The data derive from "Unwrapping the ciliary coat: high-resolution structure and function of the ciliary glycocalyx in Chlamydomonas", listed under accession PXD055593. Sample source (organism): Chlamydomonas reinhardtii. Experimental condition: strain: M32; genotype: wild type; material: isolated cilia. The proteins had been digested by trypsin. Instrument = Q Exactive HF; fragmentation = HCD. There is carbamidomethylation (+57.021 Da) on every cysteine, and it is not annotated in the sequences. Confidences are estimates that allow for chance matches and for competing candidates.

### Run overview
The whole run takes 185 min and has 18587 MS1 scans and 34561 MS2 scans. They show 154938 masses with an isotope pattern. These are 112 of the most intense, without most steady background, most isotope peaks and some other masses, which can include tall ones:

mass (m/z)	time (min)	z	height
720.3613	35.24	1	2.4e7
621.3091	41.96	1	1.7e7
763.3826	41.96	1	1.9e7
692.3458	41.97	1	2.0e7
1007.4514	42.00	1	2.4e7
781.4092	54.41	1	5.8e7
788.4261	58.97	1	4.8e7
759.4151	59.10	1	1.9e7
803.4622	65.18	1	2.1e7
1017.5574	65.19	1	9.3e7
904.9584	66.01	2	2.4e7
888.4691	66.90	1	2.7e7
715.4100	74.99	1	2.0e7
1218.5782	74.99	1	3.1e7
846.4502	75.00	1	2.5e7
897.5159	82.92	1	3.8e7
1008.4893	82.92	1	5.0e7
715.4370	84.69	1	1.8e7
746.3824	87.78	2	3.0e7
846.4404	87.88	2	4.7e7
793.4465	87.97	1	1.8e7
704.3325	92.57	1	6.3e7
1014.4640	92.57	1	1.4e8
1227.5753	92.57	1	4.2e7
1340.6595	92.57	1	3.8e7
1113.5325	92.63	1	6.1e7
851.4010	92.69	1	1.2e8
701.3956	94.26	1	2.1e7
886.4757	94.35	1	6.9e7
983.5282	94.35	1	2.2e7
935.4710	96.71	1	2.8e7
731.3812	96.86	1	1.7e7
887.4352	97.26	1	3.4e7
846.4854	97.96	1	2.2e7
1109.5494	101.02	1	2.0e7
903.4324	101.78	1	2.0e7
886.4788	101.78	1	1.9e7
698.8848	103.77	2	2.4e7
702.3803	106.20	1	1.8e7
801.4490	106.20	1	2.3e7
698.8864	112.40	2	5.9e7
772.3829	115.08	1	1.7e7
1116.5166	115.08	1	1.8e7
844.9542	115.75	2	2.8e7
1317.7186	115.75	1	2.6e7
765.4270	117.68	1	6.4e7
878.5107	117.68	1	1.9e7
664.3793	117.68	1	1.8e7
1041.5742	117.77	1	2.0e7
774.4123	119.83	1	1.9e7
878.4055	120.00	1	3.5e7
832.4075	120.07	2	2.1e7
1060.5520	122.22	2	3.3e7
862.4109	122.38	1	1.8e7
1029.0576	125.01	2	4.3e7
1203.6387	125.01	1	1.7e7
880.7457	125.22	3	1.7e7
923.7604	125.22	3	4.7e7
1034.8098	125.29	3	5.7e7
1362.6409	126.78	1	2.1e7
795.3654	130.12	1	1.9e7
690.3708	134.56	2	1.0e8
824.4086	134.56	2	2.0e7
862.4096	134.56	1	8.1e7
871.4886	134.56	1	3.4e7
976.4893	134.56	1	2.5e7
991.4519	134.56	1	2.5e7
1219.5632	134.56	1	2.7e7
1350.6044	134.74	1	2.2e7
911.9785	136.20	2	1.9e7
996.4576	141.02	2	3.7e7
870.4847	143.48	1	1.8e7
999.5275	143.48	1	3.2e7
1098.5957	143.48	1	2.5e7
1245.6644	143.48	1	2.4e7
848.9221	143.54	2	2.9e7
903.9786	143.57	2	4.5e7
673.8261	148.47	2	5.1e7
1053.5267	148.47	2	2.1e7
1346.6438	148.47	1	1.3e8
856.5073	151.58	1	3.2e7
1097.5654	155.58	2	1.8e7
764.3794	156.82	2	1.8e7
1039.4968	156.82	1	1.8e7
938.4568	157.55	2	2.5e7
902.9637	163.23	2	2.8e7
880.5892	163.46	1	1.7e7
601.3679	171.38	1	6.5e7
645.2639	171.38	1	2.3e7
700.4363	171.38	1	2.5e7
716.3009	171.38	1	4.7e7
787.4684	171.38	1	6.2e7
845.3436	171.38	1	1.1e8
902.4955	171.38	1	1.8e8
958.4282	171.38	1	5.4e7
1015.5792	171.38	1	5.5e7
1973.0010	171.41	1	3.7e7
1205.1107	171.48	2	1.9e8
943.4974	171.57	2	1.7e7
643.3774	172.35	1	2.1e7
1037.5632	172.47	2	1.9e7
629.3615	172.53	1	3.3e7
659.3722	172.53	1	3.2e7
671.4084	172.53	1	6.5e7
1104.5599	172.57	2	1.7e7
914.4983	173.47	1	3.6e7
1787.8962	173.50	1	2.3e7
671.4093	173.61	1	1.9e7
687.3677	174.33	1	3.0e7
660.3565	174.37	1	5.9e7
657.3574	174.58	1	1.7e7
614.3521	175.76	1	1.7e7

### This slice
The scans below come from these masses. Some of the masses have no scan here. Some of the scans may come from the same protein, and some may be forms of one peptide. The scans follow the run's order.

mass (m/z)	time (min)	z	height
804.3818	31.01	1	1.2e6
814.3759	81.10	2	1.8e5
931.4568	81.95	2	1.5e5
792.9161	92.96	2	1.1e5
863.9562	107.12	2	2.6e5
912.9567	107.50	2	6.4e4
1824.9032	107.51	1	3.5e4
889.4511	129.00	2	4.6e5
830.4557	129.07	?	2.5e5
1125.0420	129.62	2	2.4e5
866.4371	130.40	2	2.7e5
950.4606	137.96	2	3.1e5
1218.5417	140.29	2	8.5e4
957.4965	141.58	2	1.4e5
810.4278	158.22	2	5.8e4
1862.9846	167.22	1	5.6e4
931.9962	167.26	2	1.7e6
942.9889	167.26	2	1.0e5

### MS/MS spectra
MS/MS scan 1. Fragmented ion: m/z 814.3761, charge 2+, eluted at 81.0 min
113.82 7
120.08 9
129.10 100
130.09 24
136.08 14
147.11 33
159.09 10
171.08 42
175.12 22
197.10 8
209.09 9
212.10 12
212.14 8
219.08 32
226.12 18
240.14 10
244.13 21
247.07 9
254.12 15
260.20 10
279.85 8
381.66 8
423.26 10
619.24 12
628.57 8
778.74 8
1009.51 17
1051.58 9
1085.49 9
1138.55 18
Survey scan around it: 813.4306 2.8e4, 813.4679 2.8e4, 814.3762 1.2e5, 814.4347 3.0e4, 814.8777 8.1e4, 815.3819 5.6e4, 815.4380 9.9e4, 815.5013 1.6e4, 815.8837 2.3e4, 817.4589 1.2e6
Ranked matches:
* DMDKEWDREYLK: high, 99%
Labelled peaks: 129.10 y1-H2O+ | 130.09 y1-NH3+ | 136.08 immonium Y | 147.11 y1+ | 159.09 immonium W | 219.08 a2+ | 247.07 b2+ | 260.20 y2+ | 423.26 y3+ | 619.24 b5+ | 1009.51 y7+ | 1138.55 y8+

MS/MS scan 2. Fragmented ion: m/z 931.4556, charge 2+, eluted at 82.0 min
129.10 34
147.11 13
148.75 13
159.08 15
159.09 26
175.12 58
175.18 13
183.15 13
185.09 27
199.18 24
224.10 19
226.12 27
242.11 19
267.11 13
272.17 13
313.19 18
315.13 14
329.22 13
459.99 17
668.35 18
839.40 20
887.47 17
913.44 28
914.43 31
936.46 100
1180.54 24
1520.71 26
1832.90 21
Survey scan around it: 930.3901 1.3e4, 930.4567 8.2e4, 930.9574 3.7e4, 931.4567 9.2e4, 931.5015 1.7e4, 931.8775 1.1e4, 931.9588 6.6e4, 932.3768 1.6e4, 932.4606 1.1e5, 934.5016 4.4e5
Ranked matches:
* LLDPSGVDEPGGGPGGGPQR: fairly high, 90%
Labelled peaks: 175.12 y1+ | 185.09 int(PS) | 199.18 a2+ | 224.10 int(PSG-H2O) | 226.12 int(PQ) | 242.11 int(PSG) | 668.35 y7+ | 839.40 y10+ | 936.46 y11+ | 1180.54 y13+ | 1520.71 y17+

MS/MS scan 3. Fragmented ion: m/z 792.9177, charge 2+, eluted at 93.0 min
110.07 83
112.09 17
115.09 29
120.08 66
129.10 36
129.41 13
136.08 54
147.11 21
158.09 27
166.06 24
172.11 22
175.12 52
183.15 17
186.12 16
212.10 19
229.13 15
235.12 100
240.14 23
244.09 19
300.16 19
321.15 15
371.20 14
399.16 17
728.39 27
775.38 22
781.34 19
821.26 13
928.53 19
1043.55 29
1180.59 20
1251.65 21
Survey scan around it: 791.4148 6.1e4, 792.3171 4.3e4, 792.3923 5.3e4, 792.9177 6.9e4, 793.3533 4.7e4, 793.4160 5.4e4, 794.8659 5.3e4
Ranked matches:
* PHVAHDTITHSTLR: fairly high, 90%
Labelled peaks: 110.07 immonium H | 112.09 immonium R-NH3 | 158.09 y1-NH3+ | 175.12 y1+ | 235.12 b2+ | 928.53 y8+ | 1043.55 y9+ | 1251.65 y11+

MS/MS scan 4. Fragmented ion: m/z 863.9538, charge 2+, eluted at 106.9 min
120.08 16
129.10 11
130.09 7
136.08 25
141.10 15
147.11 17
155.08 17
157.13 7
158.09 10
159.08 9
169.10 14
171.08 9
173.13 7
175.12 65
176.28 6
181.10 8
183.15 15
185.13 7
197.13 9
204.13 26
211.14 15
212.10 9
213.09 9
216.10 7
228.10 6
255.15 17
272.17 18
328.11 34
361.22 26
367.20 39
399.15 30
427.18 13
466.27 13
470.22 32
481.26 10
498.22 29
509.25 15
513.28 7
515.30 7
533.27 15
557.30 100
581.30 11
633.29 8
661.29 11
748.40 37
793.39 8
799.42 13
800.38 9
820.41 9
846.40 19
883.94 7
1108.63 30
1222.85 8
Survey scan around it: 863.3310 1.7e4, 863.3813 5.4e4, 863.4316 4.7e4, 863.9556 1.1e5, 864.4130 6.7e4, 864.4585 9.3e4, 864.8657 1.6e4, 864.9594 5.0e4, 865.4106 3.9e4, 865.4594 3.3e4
Ranked matches:
* SAGSGSTAPLLIDPSTPR: fairly high, 90%
Labelled peaks: 158.09 y1-NH3+ | 159.08 b2+ | 175.12 y1+ | 216.10 b3+ | 255.15 y2-NH3+ | 272.17 y2+ | 557.30 y5+ | 1108.63 y10+

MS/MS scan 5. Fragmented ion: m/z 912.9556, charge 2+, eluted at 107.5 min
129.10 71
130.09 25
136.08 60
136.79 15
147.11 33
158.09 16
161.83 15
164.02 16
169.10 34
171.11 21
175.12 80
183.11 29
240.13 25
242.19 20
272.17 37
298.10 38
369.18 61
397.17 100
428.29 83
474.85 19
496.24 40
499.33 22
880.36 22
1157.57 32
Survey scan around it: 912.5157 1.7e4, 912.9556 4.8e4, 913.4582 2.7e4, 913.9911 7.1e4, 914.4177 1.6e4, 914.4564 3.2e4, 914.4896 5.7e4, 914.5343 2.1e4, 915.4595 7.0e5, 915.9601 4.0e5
Ranked matches:
* [-17.0265]-QGEVVAVTGDGTNDAPALK: fairly high, 90%
Labelled peaks: 129.10 y1-H2O+ | 130.09 y1-NH3+ | 147.11 y1+ | 240.13 int(APA) | 242.19 y2-H2O+ | 298.10 b3+ | 369.18 a4+ | 397.17 b4+ | 428.29 y4+ | 496.24 b5+ | 499.33 y5+

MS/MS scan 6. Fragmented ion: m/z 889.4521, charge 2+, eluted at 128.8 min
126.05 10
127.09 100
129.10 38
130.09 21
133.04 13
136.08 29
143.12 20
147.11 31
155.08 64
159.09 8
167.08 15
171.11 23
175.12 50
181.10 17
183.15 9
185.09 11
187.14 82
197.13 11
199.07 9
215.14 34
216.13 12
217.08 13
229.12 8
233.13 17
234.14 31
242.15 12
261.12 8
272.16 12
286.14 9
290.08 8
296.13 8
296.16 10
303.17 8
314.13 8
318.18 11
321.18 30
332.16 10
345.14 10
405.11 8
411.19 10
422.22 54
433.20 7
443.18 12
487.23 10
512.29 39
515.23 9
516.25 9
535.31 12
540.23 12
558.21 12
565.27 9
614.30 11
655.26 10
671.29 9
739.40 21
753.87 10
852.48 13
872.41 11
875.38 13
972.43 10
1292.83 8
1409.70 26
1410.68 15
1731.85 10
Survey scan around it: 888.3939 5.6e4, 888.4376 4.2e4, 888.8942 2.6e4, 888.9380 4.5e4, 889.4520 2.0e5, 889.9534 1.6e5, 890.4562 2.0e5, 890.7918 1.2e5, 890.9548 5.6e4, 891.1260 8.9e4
Ranked matches:
* TLGPPSEEDLGFITSSK: high, 99%
Labelled peaks: 129.10 y1-H2O+ | 130.09 y1-NH3+ | 147.11 y1+ | 187.14 a2+ | 197.13 b2-H2O+ | 215.14 b2+ | 216.13 y2-H2O+ | 234.14 y2+ | 272.16 b3+ | 286.14 int(DLG) | 296.13 int(PSE-H2O) | 303.17 y3-H2O+ | 314.13 int(PSE) | 318.18 int(LGF) | 321.18 y3+ | 411.19 int(PPSE) | 422.22 y4+ | 443.18 int(PSEE) | 535.31 y5+ | 540.23 int(PPSEE) | 558.21 int(PSEED) | 655.26 int(PPSEED) | 671.29 int(PSEEDL) | 739.40 y7+ | 753.87 y14++ | 852.48 y8+ | 1409.70 y13+

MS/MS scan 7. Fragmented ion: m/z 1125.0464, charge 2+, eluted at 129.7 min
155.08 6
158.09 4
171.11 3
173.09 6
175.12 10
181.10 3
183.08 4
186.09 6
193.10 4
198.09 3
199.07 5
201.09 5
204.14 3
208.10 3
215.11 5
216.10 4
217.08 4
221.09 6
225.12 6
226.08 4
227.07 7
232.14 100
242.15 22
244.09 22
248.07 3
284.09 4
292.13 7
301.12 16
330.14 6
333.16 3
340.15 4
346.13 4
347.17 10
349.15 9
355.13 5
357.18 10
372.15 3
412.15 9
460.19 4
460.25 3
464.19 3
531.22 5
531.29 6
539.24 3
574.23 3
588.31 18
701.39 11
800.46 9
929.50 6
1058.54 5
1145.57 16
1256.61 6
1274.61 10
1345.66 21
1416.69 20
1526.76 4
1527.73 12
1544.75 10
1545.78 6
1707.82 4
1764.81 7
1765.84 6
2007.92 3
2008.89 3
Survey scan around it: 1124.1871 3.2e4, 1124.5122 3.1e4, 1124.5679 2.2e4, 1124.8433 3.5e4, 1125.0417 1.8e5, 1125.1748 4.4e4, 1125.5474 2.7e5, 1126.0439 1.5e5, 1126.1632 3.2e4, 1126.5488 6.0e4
Ranked matches:
* LQDQGYQAAESEEVLGALDGR: high, 99%
Labelled peaks: 158.09 y1-NH3+ | 171.11 int(LG) | 173.09 int(AE-CO) | 175.12 y1+ | 183.08 int(AE-H2O) | 186.09 int(QG) | 193.10 int(GY-CO) | 199.07 int(ES-H2O) | 201.09 int(AE) | 215.11 y2-NH3+ | 216.10 int(QD-CO) | 217.08 int(ES) | 221.09 int(GY) | 225.12 b2-NH3+ | 232.14 y2+ | 242.15 b2+ | 244.09 int(QD) | 292.13 int(YQ) | 301.12 int(DQG) | 330.14 y3-NH3+ | 340.15 b3-NH3+ | 346.13 int(ESE) | 347.17 y3+ | 349.15 int(QGY) | 357.18 b3+ | 372.15 int(QDQ) | 460.25 y4+ | 531.29 y5+ | 588.31 y6+ | 701.39 y7+ | 800.46 y8+ | 929.50 y9+ | 1058.54 y10+ | 1145.57 y11+ | 1256.61 y12-H2O+ | 1274.61 y12+ | 1345.66 y13+ | 1416.69 y14+ | 1526.76 y15-H2O+ | 1527.73 y15-NH3+ | 1544.75 y15+ | 1707.82 y16+ | 2007.92 y19+

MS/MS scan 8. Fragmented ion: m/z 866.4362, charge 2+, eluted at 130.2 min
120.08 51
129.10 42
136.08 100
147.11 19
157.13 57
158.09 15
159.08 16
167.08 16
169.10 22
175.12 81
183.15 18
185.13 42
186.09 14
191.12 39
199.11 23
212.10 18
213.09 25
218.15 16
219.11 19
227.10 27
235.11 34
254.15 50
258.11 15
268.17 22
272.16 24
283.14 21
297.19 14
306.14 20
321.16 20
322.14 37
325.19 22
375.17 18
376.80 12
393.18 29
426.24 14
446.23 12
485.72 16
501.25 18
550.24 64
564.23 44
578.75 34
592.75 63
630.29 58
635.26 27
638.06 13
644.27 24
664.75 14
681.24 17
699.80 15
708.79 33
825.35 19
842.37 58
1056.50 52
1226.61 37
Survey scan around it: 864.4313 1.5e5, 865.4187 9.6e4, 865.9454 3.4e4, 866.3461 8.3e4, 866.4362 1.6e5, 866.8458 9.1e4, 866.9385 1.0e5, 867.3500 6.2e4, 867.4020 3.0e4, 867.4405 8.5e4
Ranked matches:
* AISAYAVLTPDEYYR: high, 99%
Labelled peaks: 136.08 immonium Y | 157.13 a2+ | 158.09 y1-NH3+ | 159.08 int(SA) | 175.12 y1+ | 185.13 b2+ | 199.11 int(TP) | 213.09 int(PD) | 235.11 int(AY) | 254.15 b3-H2O+ | 272.16 b3+ | 306.14 int(AYA) | 321.16 y2-NH3+ | 322.14 int(SAY) | 325.19 b4-H2O+ | 393.18 int(SAYA) | 501.25 y3+ | 630.29 y4+ | 825.35 y6-NH3+ | 842.37 y6+ | 1056.50 y8+ | 1226.61 y10+

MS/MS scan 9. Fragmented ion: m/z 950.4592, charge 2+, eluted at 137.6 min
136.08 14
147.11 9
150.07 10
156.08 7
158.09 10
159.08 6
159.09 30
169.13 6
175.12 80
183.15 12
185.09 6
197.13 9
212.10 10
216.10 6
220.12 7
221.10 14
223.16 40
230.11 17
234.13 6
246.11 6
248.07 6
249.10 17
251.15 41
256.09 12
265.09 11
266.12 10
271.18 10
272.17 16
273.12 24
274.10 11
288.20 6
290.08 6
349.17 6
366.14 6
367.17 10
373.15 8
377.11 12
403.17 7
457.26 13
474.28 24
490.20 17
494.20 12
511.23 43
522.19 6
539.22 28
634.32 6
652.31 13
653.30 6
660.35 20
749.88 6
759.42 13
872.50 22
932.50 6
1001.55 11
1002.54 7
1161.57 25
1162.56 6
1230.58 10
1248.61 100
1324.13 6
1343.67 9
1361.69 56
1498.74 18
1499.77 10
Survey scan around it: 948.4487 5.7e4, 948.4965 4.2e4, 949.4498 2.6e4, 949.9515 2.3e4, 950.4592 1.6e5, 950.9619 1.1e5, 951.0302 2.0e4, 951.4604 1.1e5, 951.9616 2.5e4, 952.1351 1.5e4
Ranked matches:
* GDTQHLSCELVGEWLR: high, 99%
Labelled peaks: 158.09 y1-NH3+ | 159.09 immonium W | 175.12 y1+ | 212.10 int(TQ-H2O) | 223.16 int(HL-CO) | 230.11 int(TQ) | 246.11 a3+ | 248.07 int(SC) | 251.15 int(HL) | 256.09 b3-H2O+ | 266.12 int(QH) | 271.18 y2-NH3+ | 274.10 b3+ | 288.20 y2+ | 290.08 int(CE) | 367.17 int(TQH) | 373.15 int(GEW) | 403.17 int(CEL) | 457.26 y3-NH3+ | 474.28 y3+ | 490.20 int(LSCE) | 511.23 a5+ | 522.19 b5-NH3+ | 539.22 b5+ | 652.31 b6+ | 660.35 y5+ | 749.88 y12++ | 759.42 y6+ | 872.50 y7+ | 1001.55 y8+ | 1161.57 y9+ | 1230.58 y10-H2O+ | 1248.61 y10+ | 1343.67 y11-H2O+ | 1361.69 y11+ | 1498.74 y12+

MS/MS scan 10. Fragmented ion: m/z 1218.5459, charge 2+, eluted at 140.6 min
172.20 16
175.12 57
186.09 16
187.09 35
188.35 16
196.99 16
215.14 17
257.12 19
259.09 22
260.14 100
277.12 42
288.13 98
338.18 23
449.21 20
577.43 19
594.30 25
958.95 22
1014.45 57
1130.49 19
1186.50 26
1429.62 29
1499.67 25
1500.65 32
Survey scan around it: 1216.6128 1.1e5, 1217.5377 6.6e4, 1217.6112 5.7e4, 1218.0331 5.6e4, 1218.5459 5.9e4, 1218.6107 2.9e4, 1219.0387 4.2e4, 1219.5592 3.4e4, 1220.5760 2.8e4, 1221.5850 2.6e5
Ranked matches:
* TWLEEFEAN[+0.9840]QGDGSFEQQYR with an M+1 precursor: low, 60%
* TWLEEFEANQGDGSFEQQYR with an M+2 precursor: very low, 15%
* TWLEEFEANQ[+0.9840]GDGSFEQQYR with an M+1 precursor: very low, 15%
Labelled peaks, taking the likeliest candidate: 175.12 y1+ | 186.09 int(QG) | 257.12 int(QQ) | 259.09 int(EE) | 260.14 a2+ | 277.12 int(EF) | 288.13 b2+ | 338.18 y2+ | 449.21 y3-NH3+ | 594.30 y4+ | 1014.45 y8+ | 1186.50 y10+ | 1429.62 y12+ | 1500.65 y13+

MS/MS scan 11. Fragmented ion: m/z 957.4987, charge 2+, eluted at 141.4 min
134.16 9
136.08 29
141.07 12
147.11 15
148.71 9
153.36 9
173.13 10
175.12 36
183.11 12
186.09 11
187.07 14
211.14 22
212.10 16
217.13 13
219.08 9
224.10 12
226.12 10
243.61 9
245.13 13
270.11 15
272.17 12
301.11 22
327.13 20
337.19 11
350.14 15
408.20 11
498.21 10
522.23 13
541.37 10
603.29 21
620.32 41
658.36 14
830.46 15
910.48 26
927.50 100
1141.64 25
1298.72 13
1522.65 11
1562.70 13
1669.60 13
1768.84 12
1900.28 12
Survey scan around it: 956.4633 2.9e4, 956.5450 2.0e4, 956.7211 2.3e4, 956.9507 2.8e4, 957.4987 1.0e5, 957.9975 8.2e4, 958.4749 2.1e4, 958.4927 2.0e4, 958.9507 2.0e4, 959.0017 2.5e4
Ranked matches:
* GGADASASGVTLPPIPSFNR: fairly high, 90%
Labelled peaks: 175.12 y1+ | 186.09 b3+ | 187.07 int(AD) | 211.14 int(LP) | 301.11 b4+ | 603.29 y5-NH3+ | 620.32 y5+ | 830.46 y7+ | 910.48 y8-NH3+ | 927.50 y8+ | 1141.64 y10+

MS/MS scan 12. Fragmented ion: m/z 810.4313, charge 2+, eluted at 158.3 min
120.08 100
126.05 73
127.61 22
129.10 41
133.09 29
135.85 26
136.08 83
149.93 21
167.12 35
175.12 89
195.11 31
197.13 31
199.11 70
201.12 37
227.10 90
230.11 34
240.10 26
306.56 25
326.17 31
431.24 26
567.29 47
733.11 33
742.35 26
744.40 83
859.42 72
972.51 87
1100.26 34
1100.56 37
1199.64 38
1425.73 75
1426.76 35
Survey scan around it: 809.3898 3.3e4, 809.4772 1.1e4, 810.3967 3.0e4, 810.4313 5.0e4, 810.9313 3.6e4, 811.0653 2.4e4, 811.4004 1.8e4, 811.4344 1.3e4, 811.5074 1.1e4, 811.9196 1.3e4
Ranked matches:
* PPPEVQIDLAEQQR: high, 99%
Labelled peaks: 167.12 a2+ | 175.12 y1+ | 195.11 b2+ | 326.17 int(PEV) | 431.24 y3+ | 744.40 y6+ | 859.42 y7+ | 972.51 y8+ | 1100.56 y9+ | 1199.64 y10+ | 1425.73 y12+

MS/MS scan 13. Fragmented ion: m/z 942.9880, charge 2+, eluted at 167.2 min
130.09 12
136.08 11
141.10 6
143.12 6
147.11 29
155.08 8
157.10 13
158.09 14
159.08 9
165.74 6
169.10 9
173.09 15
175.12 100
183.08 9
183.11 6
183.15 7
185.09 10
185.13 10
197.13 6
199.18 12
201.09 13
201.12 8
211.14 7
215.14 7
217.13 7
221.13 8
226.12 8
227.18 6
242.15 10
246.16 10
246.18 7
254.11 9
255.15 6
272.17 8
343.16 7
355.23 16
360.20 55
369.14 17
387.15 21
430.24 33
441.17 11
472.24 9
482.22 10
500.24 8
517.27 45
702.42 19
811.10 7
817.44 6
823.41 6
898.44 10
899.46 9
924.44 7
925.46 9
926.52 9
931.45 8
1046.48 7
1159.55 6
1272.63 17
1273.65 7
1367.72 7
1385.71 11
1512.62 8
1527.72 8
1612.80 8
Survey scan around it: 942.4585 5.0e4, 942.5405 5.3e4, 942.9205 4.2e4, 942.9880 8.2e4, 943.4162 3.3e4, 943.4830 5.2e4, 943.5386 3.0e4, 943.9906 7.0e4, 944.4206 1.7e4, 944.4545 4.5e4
Ranked matches:
* EAADIIILDDNFSSIVK plus a sodium ion in place of a proton (+21.982 Da), site not determined: fairly high, 90%
Labelled peaks: 130.09 y1-NH3+ | 147.11 y1+ | 173.09 a2+ | 183.08 b2-H2O+ | 201.09 b2+ | 246.18 y2+ | 254.11 b3-H2O+ | 369.14 b4-H2O+ | 387.15 b4+ | 472.24 a5+ | 482.22 b5-H2O+ | 500.24 b5+ | 931.45 y8+ | 1046.48 y9+ | 1159.55 y10+ | 1272.63 y11+ | 1367.72 y12-H2O+ | 1385.71 y12+

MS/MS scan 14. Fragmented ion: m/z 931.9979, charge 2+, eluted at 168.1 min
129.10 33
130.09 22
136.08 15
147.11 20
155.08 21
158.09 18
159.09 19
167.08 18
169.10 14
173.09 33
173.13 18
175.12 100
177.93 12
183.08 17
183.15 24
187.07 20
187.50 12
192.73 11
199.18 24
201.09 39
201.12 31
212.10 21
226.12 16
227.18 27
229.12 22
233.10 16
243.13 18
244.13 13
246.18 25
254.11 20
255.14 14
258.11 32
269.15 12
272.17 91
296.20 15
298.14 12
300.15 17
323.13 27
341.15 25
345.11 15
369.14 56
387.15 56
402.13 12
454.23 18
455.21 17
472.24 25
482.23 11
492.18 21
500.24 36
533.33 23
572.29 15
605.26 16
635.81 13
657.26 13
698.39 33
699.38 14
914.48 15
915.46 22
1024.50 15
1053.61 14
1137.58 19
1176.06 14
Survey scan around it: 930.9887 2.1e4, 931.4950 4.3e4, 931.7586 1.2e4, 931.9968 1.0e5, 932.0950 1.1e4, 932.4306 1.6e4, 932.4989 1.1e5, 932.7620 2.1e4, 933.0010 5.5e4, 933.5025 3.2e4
Compared with scan 13, this peptide measures about 21.98 Da lighter. Recurring here: that scan's b2+, b4+, b5+, y1+ and y2+. Shifted by that mass: scan 13's y9+ to 1024.50, y10+ to 1137.58.
Ranked matches:
* EAADIIILDDNFSSIVK: high, 99%
Labelled peaks: 129.10 y1-H2O+ | 130.09 y1-NH3+ | 147.11 y1+ | 173.09 a2+ | 183.08 b2-H2O+ | 201.09 b2+ | 244.13 a3+ | 246.18 y2+ | 254.11 b3-H2O+ | 258.11 int(AAD) | 300.15 int(ADI) | 345.11 int(DDN) | 369.14 b4-H2O+ | 387.15 b4+ | 472.24 a5+ | 482.23 b5-H2O+ | 492.18 int(DDNF) | 500.24 b5+ | 533.33 y5+ | 1024.50 y9+ | 1137.58 y10+

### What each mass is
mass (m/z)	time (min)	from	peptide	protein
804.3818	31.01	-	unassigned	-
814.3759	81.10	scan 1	DMDKEWDREYLK	Calcium-transporting ATPase (A0A2K3E3U6)
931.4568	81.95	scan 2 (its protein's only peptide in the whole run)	LLDPSGVDEPGGGPGGGPQR	TIR domain-containing protein (A0A2K3E6V3) (rests on one peptide)
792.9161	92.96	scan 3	PHVAHDTITHSTLR	Uncharacterized protein (A8HPK6)
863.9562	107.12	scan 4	SAGSGSTAPLLIDPSTPR	Calcium-transporting ATPase (A0A2K3E3U6)
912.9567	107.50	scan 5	[-17.0265]-QGEVVAVTGDGTNDAPALK	Calcium-transporting ATPase (A0A2K3E3U6)
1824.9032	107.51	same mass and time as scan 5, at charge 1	[-17.0265]-QGEVVAVTGDGTNDAPALK	Calcium-transporting ATPase (A0A2K3E3U6)
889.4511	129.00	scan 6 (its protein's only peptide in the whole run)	TLGPPSEEDLGFITSSK	Mitogen-activated protein kinase (A8IKD6) (rests on one peptide)
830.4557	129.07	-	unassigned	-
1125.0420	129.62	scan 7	LQDQGYQAAESEEVLGALDGR	Cilia- and flagella-associated protein 157 (A0A2K3DG57)
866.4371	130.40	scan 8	AISAYAVLTPDEYYR	Calcium-transporting ATPase (A0A2K3E3U6)
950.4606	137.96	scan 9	GDTQHLSCELVGEWLR	Calcium-transporting ATPase (A0A2K3E3U6)
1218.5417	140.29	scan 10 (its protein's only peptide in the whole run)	TWLEEFEAN[+0.9840]QGDGSFEQQYR with an M+1 precursor (uncertain)	Uncharacterized protein (A8IKJ2) (rests on one peptide)
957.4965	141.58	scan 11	GGADASASGVTLPPIPSFNR	Cilia- and flagella-associated protein 157 (A0A2K3DG57)
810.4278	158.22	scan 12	PPPEVQIDLAEQQR	GTP-binding nuclear protein (A8IRX5)
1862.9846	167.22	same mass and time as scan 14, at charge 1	EAADIIILDDNFSSIVK	Calcium-transporting ATPase (A0A2K3E3U6)
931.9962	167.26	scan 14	EAADIIILDDNFSSIVK	Calcium-transporting ATPase (A0A2K3E3U6)
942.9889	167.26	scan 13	EAADIIILDDNFSSIVK and a sodium ion in place of a proton (+21.982 Da), position not fixed by the fragments	Calcium-transporting ATPase (A0A2K3E3U6)

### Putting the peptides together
- Scans 1, 4, 5, 8, 9, 13 and 14: 6 peptides of Calcium-transporting ATPase (CHLRE_02g145100v5, A0A2K3E3U6). These scans cover residues 674-692, 710-726, 839-853, 885-900, 938-949 and 1165-1182 of its 1184 residues.
- Scans 7 and 11: 2 peptides of Cilia- and flagella-associated protein 157 (CHLRE_08g358528v5, A0A2K3DG57). These scans cover residues 285-305 and 476-495 of its 697 residues.